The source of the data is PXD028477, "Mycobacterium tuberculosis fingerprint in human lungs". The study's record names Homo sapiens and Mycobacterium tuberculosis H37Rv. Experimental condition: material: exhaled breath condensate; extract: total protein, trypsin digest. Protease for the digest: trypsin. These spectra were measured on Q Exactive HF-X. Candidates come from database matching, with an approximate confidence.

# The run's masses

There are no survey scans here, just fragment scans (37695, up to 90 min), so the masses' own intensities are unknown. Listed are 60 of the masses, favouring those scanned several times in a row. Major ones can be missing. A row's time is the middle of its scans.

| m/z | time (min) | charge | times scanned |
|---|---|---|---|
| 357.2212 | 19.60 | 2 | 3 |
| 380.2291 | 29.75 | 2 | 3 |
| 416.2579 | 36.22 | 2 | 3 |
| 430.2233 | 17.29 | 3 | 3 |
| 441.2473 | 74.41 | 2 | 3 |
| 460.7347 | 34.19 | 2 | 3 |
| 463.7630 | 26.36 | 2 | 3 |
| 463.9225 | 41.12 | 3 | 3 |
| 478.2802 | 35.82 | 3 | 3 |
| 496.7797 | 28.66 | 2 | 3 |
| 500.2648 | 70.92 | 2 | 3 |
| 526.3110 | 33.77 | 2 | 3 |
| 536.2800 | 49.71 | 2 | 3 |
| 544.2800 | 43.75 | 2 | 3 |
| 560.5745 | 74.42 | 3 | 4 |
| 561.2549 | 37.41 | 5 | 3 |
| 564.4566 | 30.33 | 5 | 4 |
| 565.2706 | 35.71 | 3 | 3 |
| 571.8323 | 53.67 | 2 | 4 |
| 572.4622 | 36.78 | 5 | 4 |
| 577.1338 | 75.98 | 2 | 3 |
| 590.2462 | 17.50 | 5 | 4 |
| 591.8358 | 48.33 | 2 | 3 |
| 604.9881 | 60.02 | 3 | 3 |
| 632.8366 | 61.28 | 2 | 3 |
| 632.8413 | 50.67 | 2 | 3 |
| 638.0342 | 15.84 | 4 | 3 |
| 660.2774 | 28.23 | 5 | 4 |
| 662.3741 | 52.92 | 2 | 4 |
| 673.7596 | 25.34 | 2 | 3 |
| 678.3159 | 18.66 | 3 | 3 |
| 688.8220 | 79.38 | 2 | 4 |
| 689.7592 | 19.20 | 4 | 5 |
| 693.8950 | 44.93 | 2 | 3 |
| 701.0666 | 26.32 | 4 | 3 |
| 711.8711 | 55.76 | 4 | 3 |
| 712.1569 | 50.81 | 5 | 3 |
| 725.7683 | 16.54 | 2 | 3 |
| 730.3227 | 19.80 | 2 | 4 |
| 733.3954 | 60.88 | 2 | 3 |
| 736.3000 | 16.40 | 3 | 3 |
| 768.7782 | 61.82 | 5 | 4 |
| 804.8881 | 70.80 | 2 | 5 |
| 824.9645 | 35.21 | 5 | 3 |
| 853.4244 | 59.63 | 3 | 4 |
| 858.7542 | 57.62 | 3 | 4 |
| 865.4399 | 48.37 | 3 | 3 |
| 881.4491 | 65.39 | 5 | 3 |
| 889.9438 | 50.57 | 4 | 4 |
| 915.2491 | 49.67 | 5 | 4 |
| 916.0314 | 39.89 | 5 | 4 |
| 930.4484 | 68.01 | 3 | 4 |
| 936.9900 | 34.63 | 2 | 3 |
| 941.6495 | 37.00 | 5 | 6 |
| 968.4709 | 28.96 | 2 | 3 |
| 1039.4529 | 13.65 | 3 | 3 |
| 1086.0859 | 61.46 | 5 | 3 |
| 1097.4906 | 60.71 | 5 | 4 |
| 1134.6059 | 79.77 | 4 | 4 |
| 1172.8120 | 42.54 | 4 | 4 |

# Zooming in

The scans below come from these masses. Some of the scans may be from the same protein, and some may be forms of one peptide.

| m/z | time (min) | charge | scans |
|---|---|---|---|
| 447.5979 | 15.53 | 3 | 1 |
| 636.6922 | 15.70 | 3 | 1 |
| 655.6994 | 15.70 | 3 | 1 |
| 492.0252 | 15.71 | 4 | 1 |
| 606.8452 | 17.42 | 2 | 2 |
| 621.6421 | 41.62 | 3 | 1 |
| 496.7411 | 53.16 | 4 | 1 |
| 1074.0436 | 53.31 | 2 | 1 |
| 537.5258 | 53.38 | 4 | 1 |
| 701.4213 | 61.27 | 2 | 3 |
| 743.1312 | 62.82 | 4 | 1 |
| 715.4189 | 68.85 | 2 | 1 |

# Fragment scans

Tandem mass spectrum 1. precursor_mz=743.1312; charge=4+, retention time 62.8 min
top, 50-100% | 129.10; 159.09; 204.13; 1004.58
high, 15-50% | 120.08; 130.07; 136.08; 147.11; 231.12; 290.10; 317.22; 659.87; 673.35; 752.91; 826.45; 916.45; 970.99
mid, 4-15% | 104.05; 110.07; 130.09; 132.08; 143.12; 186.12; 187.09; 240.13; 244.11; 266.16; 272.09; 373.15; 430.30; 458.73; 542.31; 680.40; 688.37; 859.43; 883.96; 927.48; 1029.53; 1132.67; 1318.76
Peak labels:
| m/z | ion |
|---|---|
| 147.11 | y1 |
| 204.13 | y2 |
| 317.22 | y3 |
| 430.30 | y4 |
| 680.40 | y6 |
| 1004.58 | y9 |
| 1132.67 | y10 |
| 659.87 | y12^2 |
| 752.91 | y13^2 |
| 826.45 | y14^2 |
| 883.96 | y15^2 |
| 927.48 | y16^2 |
| 970.99 | y17^2 |
| 266.16 | b2 |
| 542.31 | b4 |
| 673.35 | b5 |
| 859.43 | b6 |
| 916.45 | b7 |
| 458.73 | b7^2 |
| 1029.53 | b8 |
| 129.10 | y1-18 |
| 130.09 | y1-17 |
| 186.12 | y2-18 |
| 244.11 | int(WG) |
| 272.09 | int(SSD-18) |
| 290.10 | int(SSD) |
| 373.15 | int(WGE) |
| 688.37 | int(PNLSYI) |
| 104.05 | imm(M) |
| 110.07 | imm(H) |
| 120.08 | imm(F) |
| 136.08 | imm(Y) |
| 159.09 | imm(W) |
Call: KHYLMWGLSSDFWGEKPNLSYIIGK (secure)
Protein: Complement C3 (C3, P01024)

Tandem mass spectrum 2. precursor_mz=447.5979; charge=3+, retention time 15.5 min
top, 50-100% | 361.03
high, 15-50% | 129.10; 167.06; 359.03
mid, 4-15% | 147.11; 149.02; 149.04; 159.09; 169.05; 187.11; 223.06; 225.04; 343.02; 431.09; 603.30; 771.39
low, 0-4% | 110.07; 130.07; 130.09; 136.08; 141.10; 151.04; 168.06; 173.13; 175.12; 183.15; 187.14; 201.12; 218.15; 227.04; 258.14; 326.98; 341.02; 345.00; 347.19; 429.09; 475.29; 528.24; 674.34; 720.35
Peak labels:
| m/z | ion |
|---|---|
| 147.11 | y1 |
| 603.30 | y5 |
| 674.34 | y6 |
| 771.39 | y7 |
| 129.10 | y1-18 |
| 130.09 | y1-17 |
| 258.14 | y2-18 |
Call: KVTIKPAPETEK (probable)
Protein: Complement C3 (C3, P01024)

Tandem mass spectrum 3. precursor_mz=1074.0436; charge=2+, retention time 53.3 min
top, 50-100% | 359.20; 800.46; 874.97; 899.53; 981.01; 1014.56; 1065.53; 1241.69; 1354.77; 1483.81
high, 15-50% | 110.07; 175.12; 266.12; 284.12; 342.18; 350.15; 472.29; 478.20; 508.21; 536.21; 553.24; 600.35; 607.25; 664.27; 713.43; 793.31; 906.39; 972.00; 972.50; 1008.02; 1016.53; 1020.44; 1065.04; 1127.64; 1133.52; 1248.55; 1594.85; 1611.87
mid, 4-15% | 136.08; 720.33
Peak labels:
| m/z | ion |
|---|---|
| 175.12 | y1 |
| 359.20 | y3 |
| 472.29 | y4 |
| 600.35 | y5 |
| 713.43 | y6 |
| 800.46 | y7 |
| 899.53 | y8 |
| 1014.56 | y9 |
| 1127.64 | y10 |
| 1241.69 | y11 |
| 1354.77 | y12 |
| 1483.81 | y13 |
| 1611.87 | y14 |
| 874.97 | y15^2 |
| 981.01 | y17^2 |
| 1016.53 | y18^2 |
| 284.12 | b3 |
| 536.21 | b5 |
| 664.27 | b6 |
| 793.31 | b7 |
| 906.39 | b8 |
| 1020.44 | b9 |
| 1133.52 | b10 |
| 1248.55 | b11 |
| 342.18 | y3-17 |
| 1594.85 | y14-17 |
| 972.00 | y17-18^2 |
| 972.50 | y17-17^2 |
| 1008.02 | y18-17^2 |
| 508.21 | a5 |
| 1065.04 | p-18^2 |
| 1065.53 | p-17^2 |
| 266.12 | int(HQ) |
| 350.15 | int(PDH) |
| 478.20 | int(PDHQ) |
| 607.25 | int(PDHQE) |
| 720.33 | int(PDHQEL) |
| 110.07 | imm(H) |
Call: DAPDHQELNLDVSLQLPSR (secure)
Protein: Complement C3 (C3, P01024)

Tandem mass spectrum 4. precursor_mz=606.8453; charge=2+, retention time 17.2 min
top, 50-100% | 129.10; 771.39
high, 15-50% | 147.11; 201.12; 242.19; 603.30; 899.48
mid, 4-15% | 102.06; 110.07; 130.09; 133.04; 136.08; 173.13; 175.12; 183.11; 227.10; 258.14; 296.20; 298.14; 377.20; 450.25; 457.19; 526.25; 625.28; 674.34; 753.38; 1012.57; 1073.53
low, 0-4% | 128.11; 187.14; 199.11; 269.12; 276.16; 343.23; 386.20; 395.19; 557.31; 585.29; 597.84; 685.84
Relative to scan 2, this peptide measures about 128.10 Da lighter. Recurring here: scan 2's y1, y5, y6 and y7.
Peak labels:
| m/z | ion |
|---|---|
| 147.11 | y1 |
| 276.16 | y2 |
| 377.20 | y3 |
| 603.30 | y5 |
| 674.34 | y6 |
| 771.39 | y7 |
| 386.20 | y7^2 |
| 899.48 | y8 |
| 450.25 | y8^2 |
| 1012.57 | y9 |
| 557.31 | y10^2 |
| 201.12 | b2 |
| 129.10 | y1-18 |
| 130.09 | y1-17 |
| 258.14 | y2-18 |
| 585.29 | y5-18 |
| 753.38 | y7-18 |
| 183.11 | b2-18 |
| 296.20 | b3-18 |
| 173.13 | a2 |
| 597.84 | p-18^2 |
| 199.11 | int(PE-28) |
| 227.10 | int(PE) |
| 242.19 | int(IK) |
| 298.14 | int(APE) |
| 343.23 | int(TIK) |
| 395.19 | int(PAPE) |
| 457.19 | int(PETE) |
| 625.28 | int(PAPETE) |
| 102.06 | imm(E) |
Call: VTIKPAPETEK (secure)
Protein: Complement C3 (C3, P01024)

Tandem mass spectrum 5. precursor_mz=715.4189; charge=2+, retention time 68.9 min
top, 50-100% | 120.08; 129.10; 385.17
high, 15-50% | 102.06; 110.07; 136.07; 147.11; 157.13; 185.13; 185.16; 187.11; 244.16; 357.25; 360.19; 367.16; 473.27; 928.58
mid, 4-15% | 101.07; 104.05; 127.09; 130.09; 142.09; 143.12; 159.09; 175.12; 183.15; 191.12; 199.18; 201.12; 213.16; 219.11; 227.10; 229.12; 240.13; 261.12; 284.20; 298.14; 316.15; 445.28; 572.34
Peak labels:
| m/z | ion |
|---|---|
| 147.11 | y1 |
| 357.25 | y3 |
| 928.58 | y8 |
| 316.15 | b3 |
| 129.10 | y1-18 |
| 130.09 | y1-17 |
| 298.14 | b3-18 |
| 385.17 | b4-18 |
| 360.19 | int(VPY) |
| 473.27 | int(PYVI) |
| 572.34 | int(PYVIV) |
| 136.07 | imm(Y) |
Call: (fo)-SSLSVPYVIVPLK (outside chance)
Protein: Complement C3 (C3, P01024), if the peptide is right

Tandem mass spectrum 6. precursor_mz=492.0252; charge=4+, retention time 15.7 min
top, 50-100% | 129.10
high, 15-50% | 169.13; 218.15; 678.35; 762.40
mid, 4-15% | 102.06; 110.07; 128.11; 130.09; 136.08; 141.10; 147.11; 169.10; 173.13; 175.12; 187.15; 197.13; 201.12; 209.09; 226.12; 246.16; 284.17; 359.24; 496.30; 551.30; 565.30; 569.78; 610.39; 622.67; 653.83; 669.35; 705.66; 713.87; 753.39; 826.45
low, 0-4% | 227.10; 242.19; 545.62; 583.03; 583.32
Relative to scan 4, the neutral mass is about 752.40 Da heavier. Recurring here: that scan's b2 and y1. Moved by the same mass, divided by the ion's charge: that scan's y7^2 to 762.40 (y13^2 here), y8^2 to 826.45 (y14^2 here).
Peak labels:
| m/z | ion |
|---|---|
| 147.11 | y1 |
| 218.15 | y2 |
| 565.30 | y9^2 |
| 678.35 | y11^2 |
| 713.87 | y12^2 |
| 762.40 | y13^2 |
| 826.45 | y14^2 |
| 551.30 | y14^3 |
| 622.67 | y16^3 |
| 201.12 | b2 |
| 610.39 | b6 |
| 583.32 | b15^3 |
| 129.10 | y1-18 |
| 130.09 | y1-17 |
| 669.35 | y11-18^2 |
| 753.39 | y13-18^2 |
| 173.13 | a2 |
| 141.10 | int(PA-28) |
| 169.10 | int(PA) |
| 209.09 | int(PE-18) |
| 226.12 | int(PQ) |
| 227.10 | int(PE) |
| 242.19 | int(IK) |
| 102.06 | imm(E) |
Call: VTIKPAPETEK(cam)RPQDAK (uncertain); or VTIKPAPETE(cam)KRPQDAK (outside chance); or VTIKPAPETEKRPQD(cam)AK (outside chance)
Protein: Complement C3 (C3, P01024), if the peptide is right

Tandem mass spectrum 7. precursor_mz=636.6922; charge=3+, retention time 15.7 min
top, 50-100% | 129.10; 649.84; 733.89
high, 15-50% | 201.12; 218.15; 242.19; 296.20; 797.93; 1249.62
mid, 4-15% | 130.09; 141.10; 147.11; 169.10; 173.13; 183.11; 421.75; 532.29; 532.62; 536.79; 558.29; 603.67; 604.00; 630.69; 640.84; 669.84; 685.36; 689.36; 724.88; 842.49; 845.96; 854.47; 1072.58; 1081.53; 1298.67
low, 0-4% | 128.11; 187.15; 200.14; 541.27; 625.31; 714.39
Compared with scan 4, the neutral mass is about 695.38 Da heavier. Shared peaks include that scan's b2 and y1. Moved by the same mass, divided by the ion's charge: scan 4's y3 to 1072.58 (y9 here), y5 to 1298.67 (y11 here), y7^2 to 733.89 (y13^2 here), y8^2 to 797.93 (y14^2 here).
Peak labels:
| m/z | ion |
|---|---|
| 147.11 | y1 |
| 218.15 | y2 |
| 558.29 | y5 |
| 714.39 | y6 |
| 842.49 | y7 |
| 421.75 | y7^2 |
| 1072.58 | y9 |
| 536.79 | y9^2 |
| 1298.67 | y11 |
| 649.84 | y11^2 |
| 685.36 | y12^2 |
| 733.89 | y13^2 |
| 797.93 | y14^2 |
| 532.29 | y14^3 |
| 854.47 | y15^2 |
| 603.67 | y16^3 |
| 201.12 | b2 |
| 845.96 | b15^2 |
| 129.10 | y1-18 |
| 130.09 | y1-17 |
| 200.14 | y2-18 |
| 541.27 | y5-17 |
| 640.84 | y11-18^2 |
| 724.88 | y13-18^2 |
| 183.11 | b2-18 |
| 296.20 | b3-18 |
| 173.13 | a2 |
| 630.69 | p-18^3 |
| 141.10 | int(PA-28) |
| 169.10 | int(PA) |
| 242.19 | int(IK) |
| 532.62 | y14^3 iso1 |
| 604.00 | y16^3 iso1 |
Call: VTIKPAPETEKRPQDAK (secure)
Protein: Complement C3 (C3, P01024)

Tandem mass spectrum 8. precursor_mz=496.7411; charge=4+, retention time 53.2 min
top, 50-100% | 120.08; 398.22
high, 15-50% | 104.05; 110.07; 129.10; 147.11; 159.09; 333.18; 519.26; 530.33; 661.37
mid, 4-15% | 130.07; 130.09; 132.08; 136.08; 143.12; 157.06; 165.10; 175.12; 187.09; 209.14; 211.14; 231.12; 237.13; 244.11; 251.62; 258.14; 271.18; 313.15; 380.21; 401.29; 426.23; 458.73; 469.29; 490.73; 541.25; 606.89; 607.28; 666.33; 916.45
Against scan 1, the neutral mass is about 985.56 Da lighter. The peaks in common include that scan's b7, b7^2 and y1.
Peak labels:
| m/z | ion |
|---|---|
| 147.11 | y1 |
| 333.18 | y3 |
| 519.26 | y4 |
| 666.33 | y5 |
| 916.45 | b7 |
| 458.73 | b7^2 |
| 129.10 | y1-18 |
| 130.09 | y1-17 |
| 258.14 | y2-18 |
| 251.62 | y4-17^2 |
| 244.11 | int(WG) |
| 104.05 | imm(M) |
| 110.07 | imm(H) |
| 120.08 | imm(F) |
| 136.08 | imm(Y) |
| 159.09 | imm(W) |
Call: KHYLMWGLSSDFWGEK (probable)
Protein: Complement C3 (C3, P01024)

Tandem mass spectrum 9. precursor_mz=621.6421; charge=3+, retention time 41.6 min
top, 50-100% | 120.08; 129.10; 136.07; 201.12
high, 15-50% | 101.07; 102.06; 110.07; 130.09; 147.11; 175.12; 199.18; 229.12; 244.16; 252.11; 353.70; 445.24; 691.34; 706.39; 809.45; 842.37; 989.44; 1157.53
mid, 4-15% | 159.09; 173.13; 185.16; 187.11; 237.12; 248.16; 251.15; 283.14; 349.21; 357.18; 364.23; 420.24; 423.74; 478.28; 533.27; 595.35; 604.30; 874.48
Peak labels:
| m/z | ion |
|---|---|
| 147.11 | y1 |
| 248.16 | y2 |
| 349.21 | y3 |
| 420.24 | y4 |
| 842.37 | y7 |
| 989.44 | y8 |
| 1157.53 | y10 |
| 229.12 | b2 |
| 706.39 | b6 |
| 353.70 | b6^2 |
| 874.48 | b8 |
| 129.10 | y1-18 |
| 130.09 | y1-17 |
| 201.12 | a2 |
| 251.15 | int(LH) |
| 252.11 | int(HN) |
| 283.14 | int(NPA) |
| 364.23 | int(LLH) |
| 478.28 | int(LLHN) |
| 102.06 | imm(E) |
| 110.07 | imm(H) |
| 120.08 | imm(F) |
Call: VELLHNPAFC(cys)SLATTK (probable)
Protein: Complement C3 (C3, P01024)

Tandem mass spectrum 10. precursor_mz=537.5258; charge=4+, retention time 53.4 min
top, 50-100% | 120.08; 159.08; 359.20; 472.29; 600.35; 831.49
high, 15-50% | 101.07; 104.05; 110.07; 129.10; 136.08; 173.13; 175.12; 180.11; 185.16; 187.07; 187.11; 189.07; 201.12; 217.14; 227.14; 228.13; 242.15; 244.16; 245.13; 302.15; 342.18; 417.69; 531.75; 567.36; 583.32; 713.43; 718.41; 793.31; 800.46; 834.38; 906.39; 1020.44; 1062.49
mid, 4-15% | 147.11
The same neutral mass as scan 3, in a different charge state and at about the same time. The peaks in common include scan 3's b8, b9, y1, y3, y4, y5, y6 and y7.
Peak labels:
| m/z | ion |
|---|---|
| 175.12 | y1 |
| 359.20 | y3 |
| 180.11 | y3^2 |
| 472.29 | y4 |
| 600.35 | y5 |
| 713.43 | y6 |
| 800.46 | y7 |
| 187.07 | b2 |
| 793.31 | b7 |
| 906.39 | b8 |
| 1020.44 | b9 |
| 342.18 | y3-17 |
| 228.13 | y4-17^2 |
| 583.32 | y5-17 |
| 159.08 | a2 |
| 173.13 | int(SL-28) |
| 187.11 | int(VS) |
| 201.12 | int(SL) |
| 242.15 | int(LQ) |
| 101.07 | imm(Q) |
| 110.07 | imm(H) |
Call: DAPDHQELNLDVSLQLPSR (secure)
Protein: Complement C3 (C3, P01024)

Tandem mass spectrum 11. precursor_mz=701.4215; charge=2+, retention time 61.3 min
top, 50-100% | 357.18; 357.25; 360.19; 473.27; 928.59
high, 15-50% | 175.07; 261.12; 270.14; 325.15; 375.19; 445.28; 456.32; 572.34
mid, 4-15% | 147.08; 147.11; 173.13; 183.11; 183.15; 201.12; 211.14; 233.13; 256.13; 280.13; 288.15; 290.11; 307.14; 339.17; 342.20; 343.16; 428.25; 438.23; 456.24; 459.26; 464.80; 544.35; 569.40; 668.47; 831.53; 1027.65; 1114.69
Peak labels:
| m/z | ion |
|---|---|
| 147.11 | y1 |
| 357.25 | y3 |
| 456.32 | y4 |
| 569.40 | y5 |
| 668.47 | y6 |
| 831.53 | y7 |
| 928.59 | y8 |
| 464.80 | y8^2 |
| 1027.65 | y9 |
| 1114.69 | y10 |
| 175.07 | b2 |
| 288.15 | b3 |
| 375.19 | b4 |
| 270.14 | b3-18 |
| 357.18 | b4-18 |
| 456.24 | b5-18 |
| 147.08 | a2 |
| 173.13 | int(SL-28) |
| 183.11 | int(SL-18) |
| 183.15 | int(PL-28) |
| 201.12 | int(SL) |
| 211.14 | int(PL) |
| 233.13 | int(PY-28) |
| 261.12 | int(PY) |
| 360.19 | int(VPY) |
| 459.26 | int(VPYV) |
| 473.27 | int(PYVI) |
| 572.34 | int(PYVIV) |
Call: SSLSVPYVIVPLK (secure)
Protein: Complement C3 (C3, P01024)

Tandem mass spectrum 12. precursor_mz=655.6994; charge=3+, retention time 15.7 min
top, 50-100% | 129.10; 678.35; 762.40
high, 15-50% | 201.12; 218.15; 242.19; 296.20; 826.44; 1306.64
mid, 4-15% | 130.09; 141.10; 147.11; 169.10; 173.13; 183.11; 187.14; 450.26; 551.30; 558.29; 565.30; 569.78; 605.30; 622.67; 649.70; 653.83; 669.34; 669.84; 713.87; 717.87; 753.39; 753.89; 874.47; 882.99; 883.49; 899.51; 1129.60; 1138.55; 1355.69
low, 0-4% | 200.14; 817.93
Relative to scan 7, the neutral mass is about 57.02 Da heavier. Recurring here: that scan's b2, y1, y2 and y5. Moved by the same mass, divided by the ion's charge: scan 7's b15^2 to 874.47, y7 to 899.51, y7^2 to 450.26, y9 to 1129.60, y9^2 to 565.30.
Peak labels:
| m/z | ion |
|---|---|
| 147.11 | y1 |
| 218.15 | y2 |
| 558.29 | y5 |
| 899.51 | y7 |
| 450.26 | y7^2 |
| 1129.60 | y9 |
| 565.30 | y9^2 |
| 1355.69 | y11 |
| 678.35 | y11^2 |
| 713.87 | y12^2 |
| 762.40 | y13^2 |
| 826.44 | y14^2 |
| 551.30 | y14^3 |
| 882.99 | y15^2 |
| 622.67 | y16^3 |
| 201.12 | b2 |
| 874.47 | b15^2 |
| 129.10 | y1-18 |
| 130.09 | y1-17 |
| 200.14 | y2-18 |
| 669.34 | y11-18^2 |
| 669.84 | y11-17^2 |
| 753.39 | y13-18^2 |
| 753.89 | y13-17^2 |
| 817.93 | y14-17^2 |
| 183.11 | b2-18 |
| 296.20 | b3-18 |
| 173.13 | a2 |
| 649.70 | p-18^3 |
| 141.10 | int(PA-28) |
| 169.10 | int(PA) |
| 242.19 | int(IK) |
| 883.49 | y15^2 iso1 |
Call: VTIKPAPETEK(cam)RPQDAK (favoured)
Protein: Complement C3 (C3, P01024), if the peptide is right

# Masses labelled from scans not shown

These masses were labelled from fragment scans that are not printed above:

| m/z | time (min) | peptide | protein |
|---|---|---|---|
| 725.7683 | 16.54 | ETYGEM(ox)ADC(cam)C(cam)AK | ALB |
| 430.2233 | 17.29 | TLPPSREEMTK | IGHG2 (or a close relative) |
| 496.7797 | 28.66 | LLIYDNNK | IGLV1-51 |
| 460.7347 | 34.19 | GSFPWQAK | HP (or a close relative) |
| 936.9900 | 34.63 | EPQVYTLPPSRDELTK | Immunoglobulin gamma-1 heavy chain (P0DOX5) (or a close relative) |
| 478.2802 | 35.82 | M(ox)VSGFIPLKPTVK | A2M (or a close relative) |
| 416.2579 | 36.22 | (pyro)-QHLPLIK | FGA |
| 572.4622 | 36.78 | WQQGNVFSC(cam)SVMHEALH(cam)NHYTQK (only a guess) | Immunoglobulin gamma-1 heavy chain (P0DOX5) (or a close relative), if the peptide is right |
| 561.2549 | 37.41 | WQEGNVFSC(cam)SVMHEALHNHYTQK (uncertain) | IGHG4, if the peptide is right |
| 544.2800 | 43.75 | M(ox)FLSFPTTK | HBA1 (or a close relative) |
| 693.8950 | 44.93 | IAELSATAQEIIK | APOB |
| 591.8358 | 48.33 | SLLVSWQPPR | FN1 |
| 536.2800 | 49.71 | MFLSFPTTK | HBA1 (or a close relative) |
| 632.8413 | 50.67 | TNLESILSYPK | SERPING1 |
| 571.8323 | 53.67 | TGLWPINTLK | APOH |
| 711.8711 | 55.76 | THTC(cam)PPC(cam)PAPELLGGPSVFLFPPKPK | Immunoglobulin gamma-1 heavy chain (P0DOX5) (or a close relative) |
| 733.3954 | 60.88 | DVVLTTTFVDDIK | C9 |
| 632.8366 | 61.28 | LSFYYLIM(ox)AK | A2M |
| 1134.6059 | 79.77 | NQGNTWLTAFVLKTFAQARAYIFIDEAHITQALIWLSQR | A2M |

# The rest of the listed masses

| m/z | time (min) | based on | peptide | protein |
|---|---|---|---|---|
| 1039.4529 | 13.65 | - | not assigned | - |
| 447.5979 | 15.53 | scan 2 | KVTIKPAPETEK | C3 |
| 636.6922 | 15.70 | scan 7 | VTIKPAPETEKRPQDAK | C3 |
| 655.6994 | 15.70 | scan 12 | VTIKPAPETEK(cam)RPQDAK (uncertain) | C3, if the peptide is right |
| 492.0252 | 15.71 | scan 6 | VTIKPAPETEK(cam)RPQDAK (uncertain) | C3, if the peptide is right |
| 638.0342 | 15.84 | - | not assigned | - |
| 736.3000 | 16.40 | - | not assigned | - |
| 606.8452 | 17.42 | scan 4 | VTIKPAPETEK | C3 |
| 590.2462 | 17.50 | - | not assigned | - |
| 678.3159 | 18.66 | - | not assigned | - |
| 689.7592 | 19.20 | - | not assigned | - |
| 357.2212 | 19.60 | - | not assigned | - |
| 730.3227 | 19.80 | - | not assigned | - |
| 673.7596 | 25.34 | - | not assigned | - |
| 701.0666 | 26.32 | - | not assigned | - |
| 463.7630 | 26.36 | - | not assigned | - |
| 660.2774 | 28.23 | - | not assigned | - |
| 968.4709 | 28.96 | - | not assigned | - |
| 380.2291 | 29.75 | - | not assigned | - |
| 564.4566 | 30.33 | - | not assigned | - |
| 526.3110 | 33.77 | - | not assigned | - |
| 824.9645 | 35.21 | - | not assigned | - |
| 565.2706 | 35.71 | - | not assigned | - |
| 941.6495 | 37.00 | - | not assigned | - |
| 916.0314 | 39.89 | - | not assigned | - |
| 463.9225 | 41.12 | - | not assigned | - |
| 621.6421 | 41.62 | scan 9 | VELLHNPAFC(cys)SLATTK | C3 |
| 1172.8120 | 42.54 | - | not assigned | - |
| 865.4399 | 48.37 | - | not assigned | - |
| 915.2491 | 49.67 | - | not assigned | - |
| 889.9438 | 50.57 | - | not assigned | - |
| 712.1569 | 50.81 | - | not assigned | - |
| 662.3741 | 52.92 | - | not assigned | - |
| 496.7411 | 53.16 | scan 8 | KHYLMWGLSSDFWGEK | C3 |
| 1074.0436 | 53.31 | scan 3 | DAPDHQELNLDVSLQLPSR | C3 |
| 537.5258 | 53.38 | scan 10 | DAPDHQELNLDVSLQLPSR | C3 |
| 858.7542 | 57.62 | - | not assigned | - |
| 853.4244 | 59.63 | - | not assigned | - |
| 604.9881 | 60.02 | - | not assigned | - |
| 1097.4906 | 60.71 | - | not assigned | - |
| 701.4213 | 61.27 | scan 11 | SSLSVPYVIVPLK | C3 |
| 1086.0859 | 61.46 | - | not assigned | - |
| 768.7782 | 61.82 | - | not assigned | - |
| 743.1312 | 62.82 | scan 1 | KHYLMWGLSSDFWGEKPNLSYIIGK | C3 |
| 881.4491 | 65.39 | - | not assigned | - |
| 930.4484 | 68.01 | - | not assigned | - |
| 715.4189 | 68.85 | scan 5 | (fo)-SSLSVPYVIVPLK (only a guess) | C3, if the peptide is right |
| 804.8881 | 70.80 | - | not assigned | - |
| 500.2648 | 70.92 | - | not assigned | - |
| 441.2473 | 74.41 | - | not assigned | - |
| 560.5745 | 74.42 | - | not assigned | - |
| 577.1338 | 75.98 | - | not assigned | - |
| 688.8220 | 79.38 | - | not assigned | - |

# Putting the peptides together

- Scans 1, 2, 3, 4, 7, 8, 9, 10 and 11: 8 peptides of Complement C3 (C3, P01024). These scans cover residues 864-879, 892-904, 1285-1303, 1364-1381 and 1600-1624 of its 1663 residues. Scans 5, 6 and 12 may belong here too.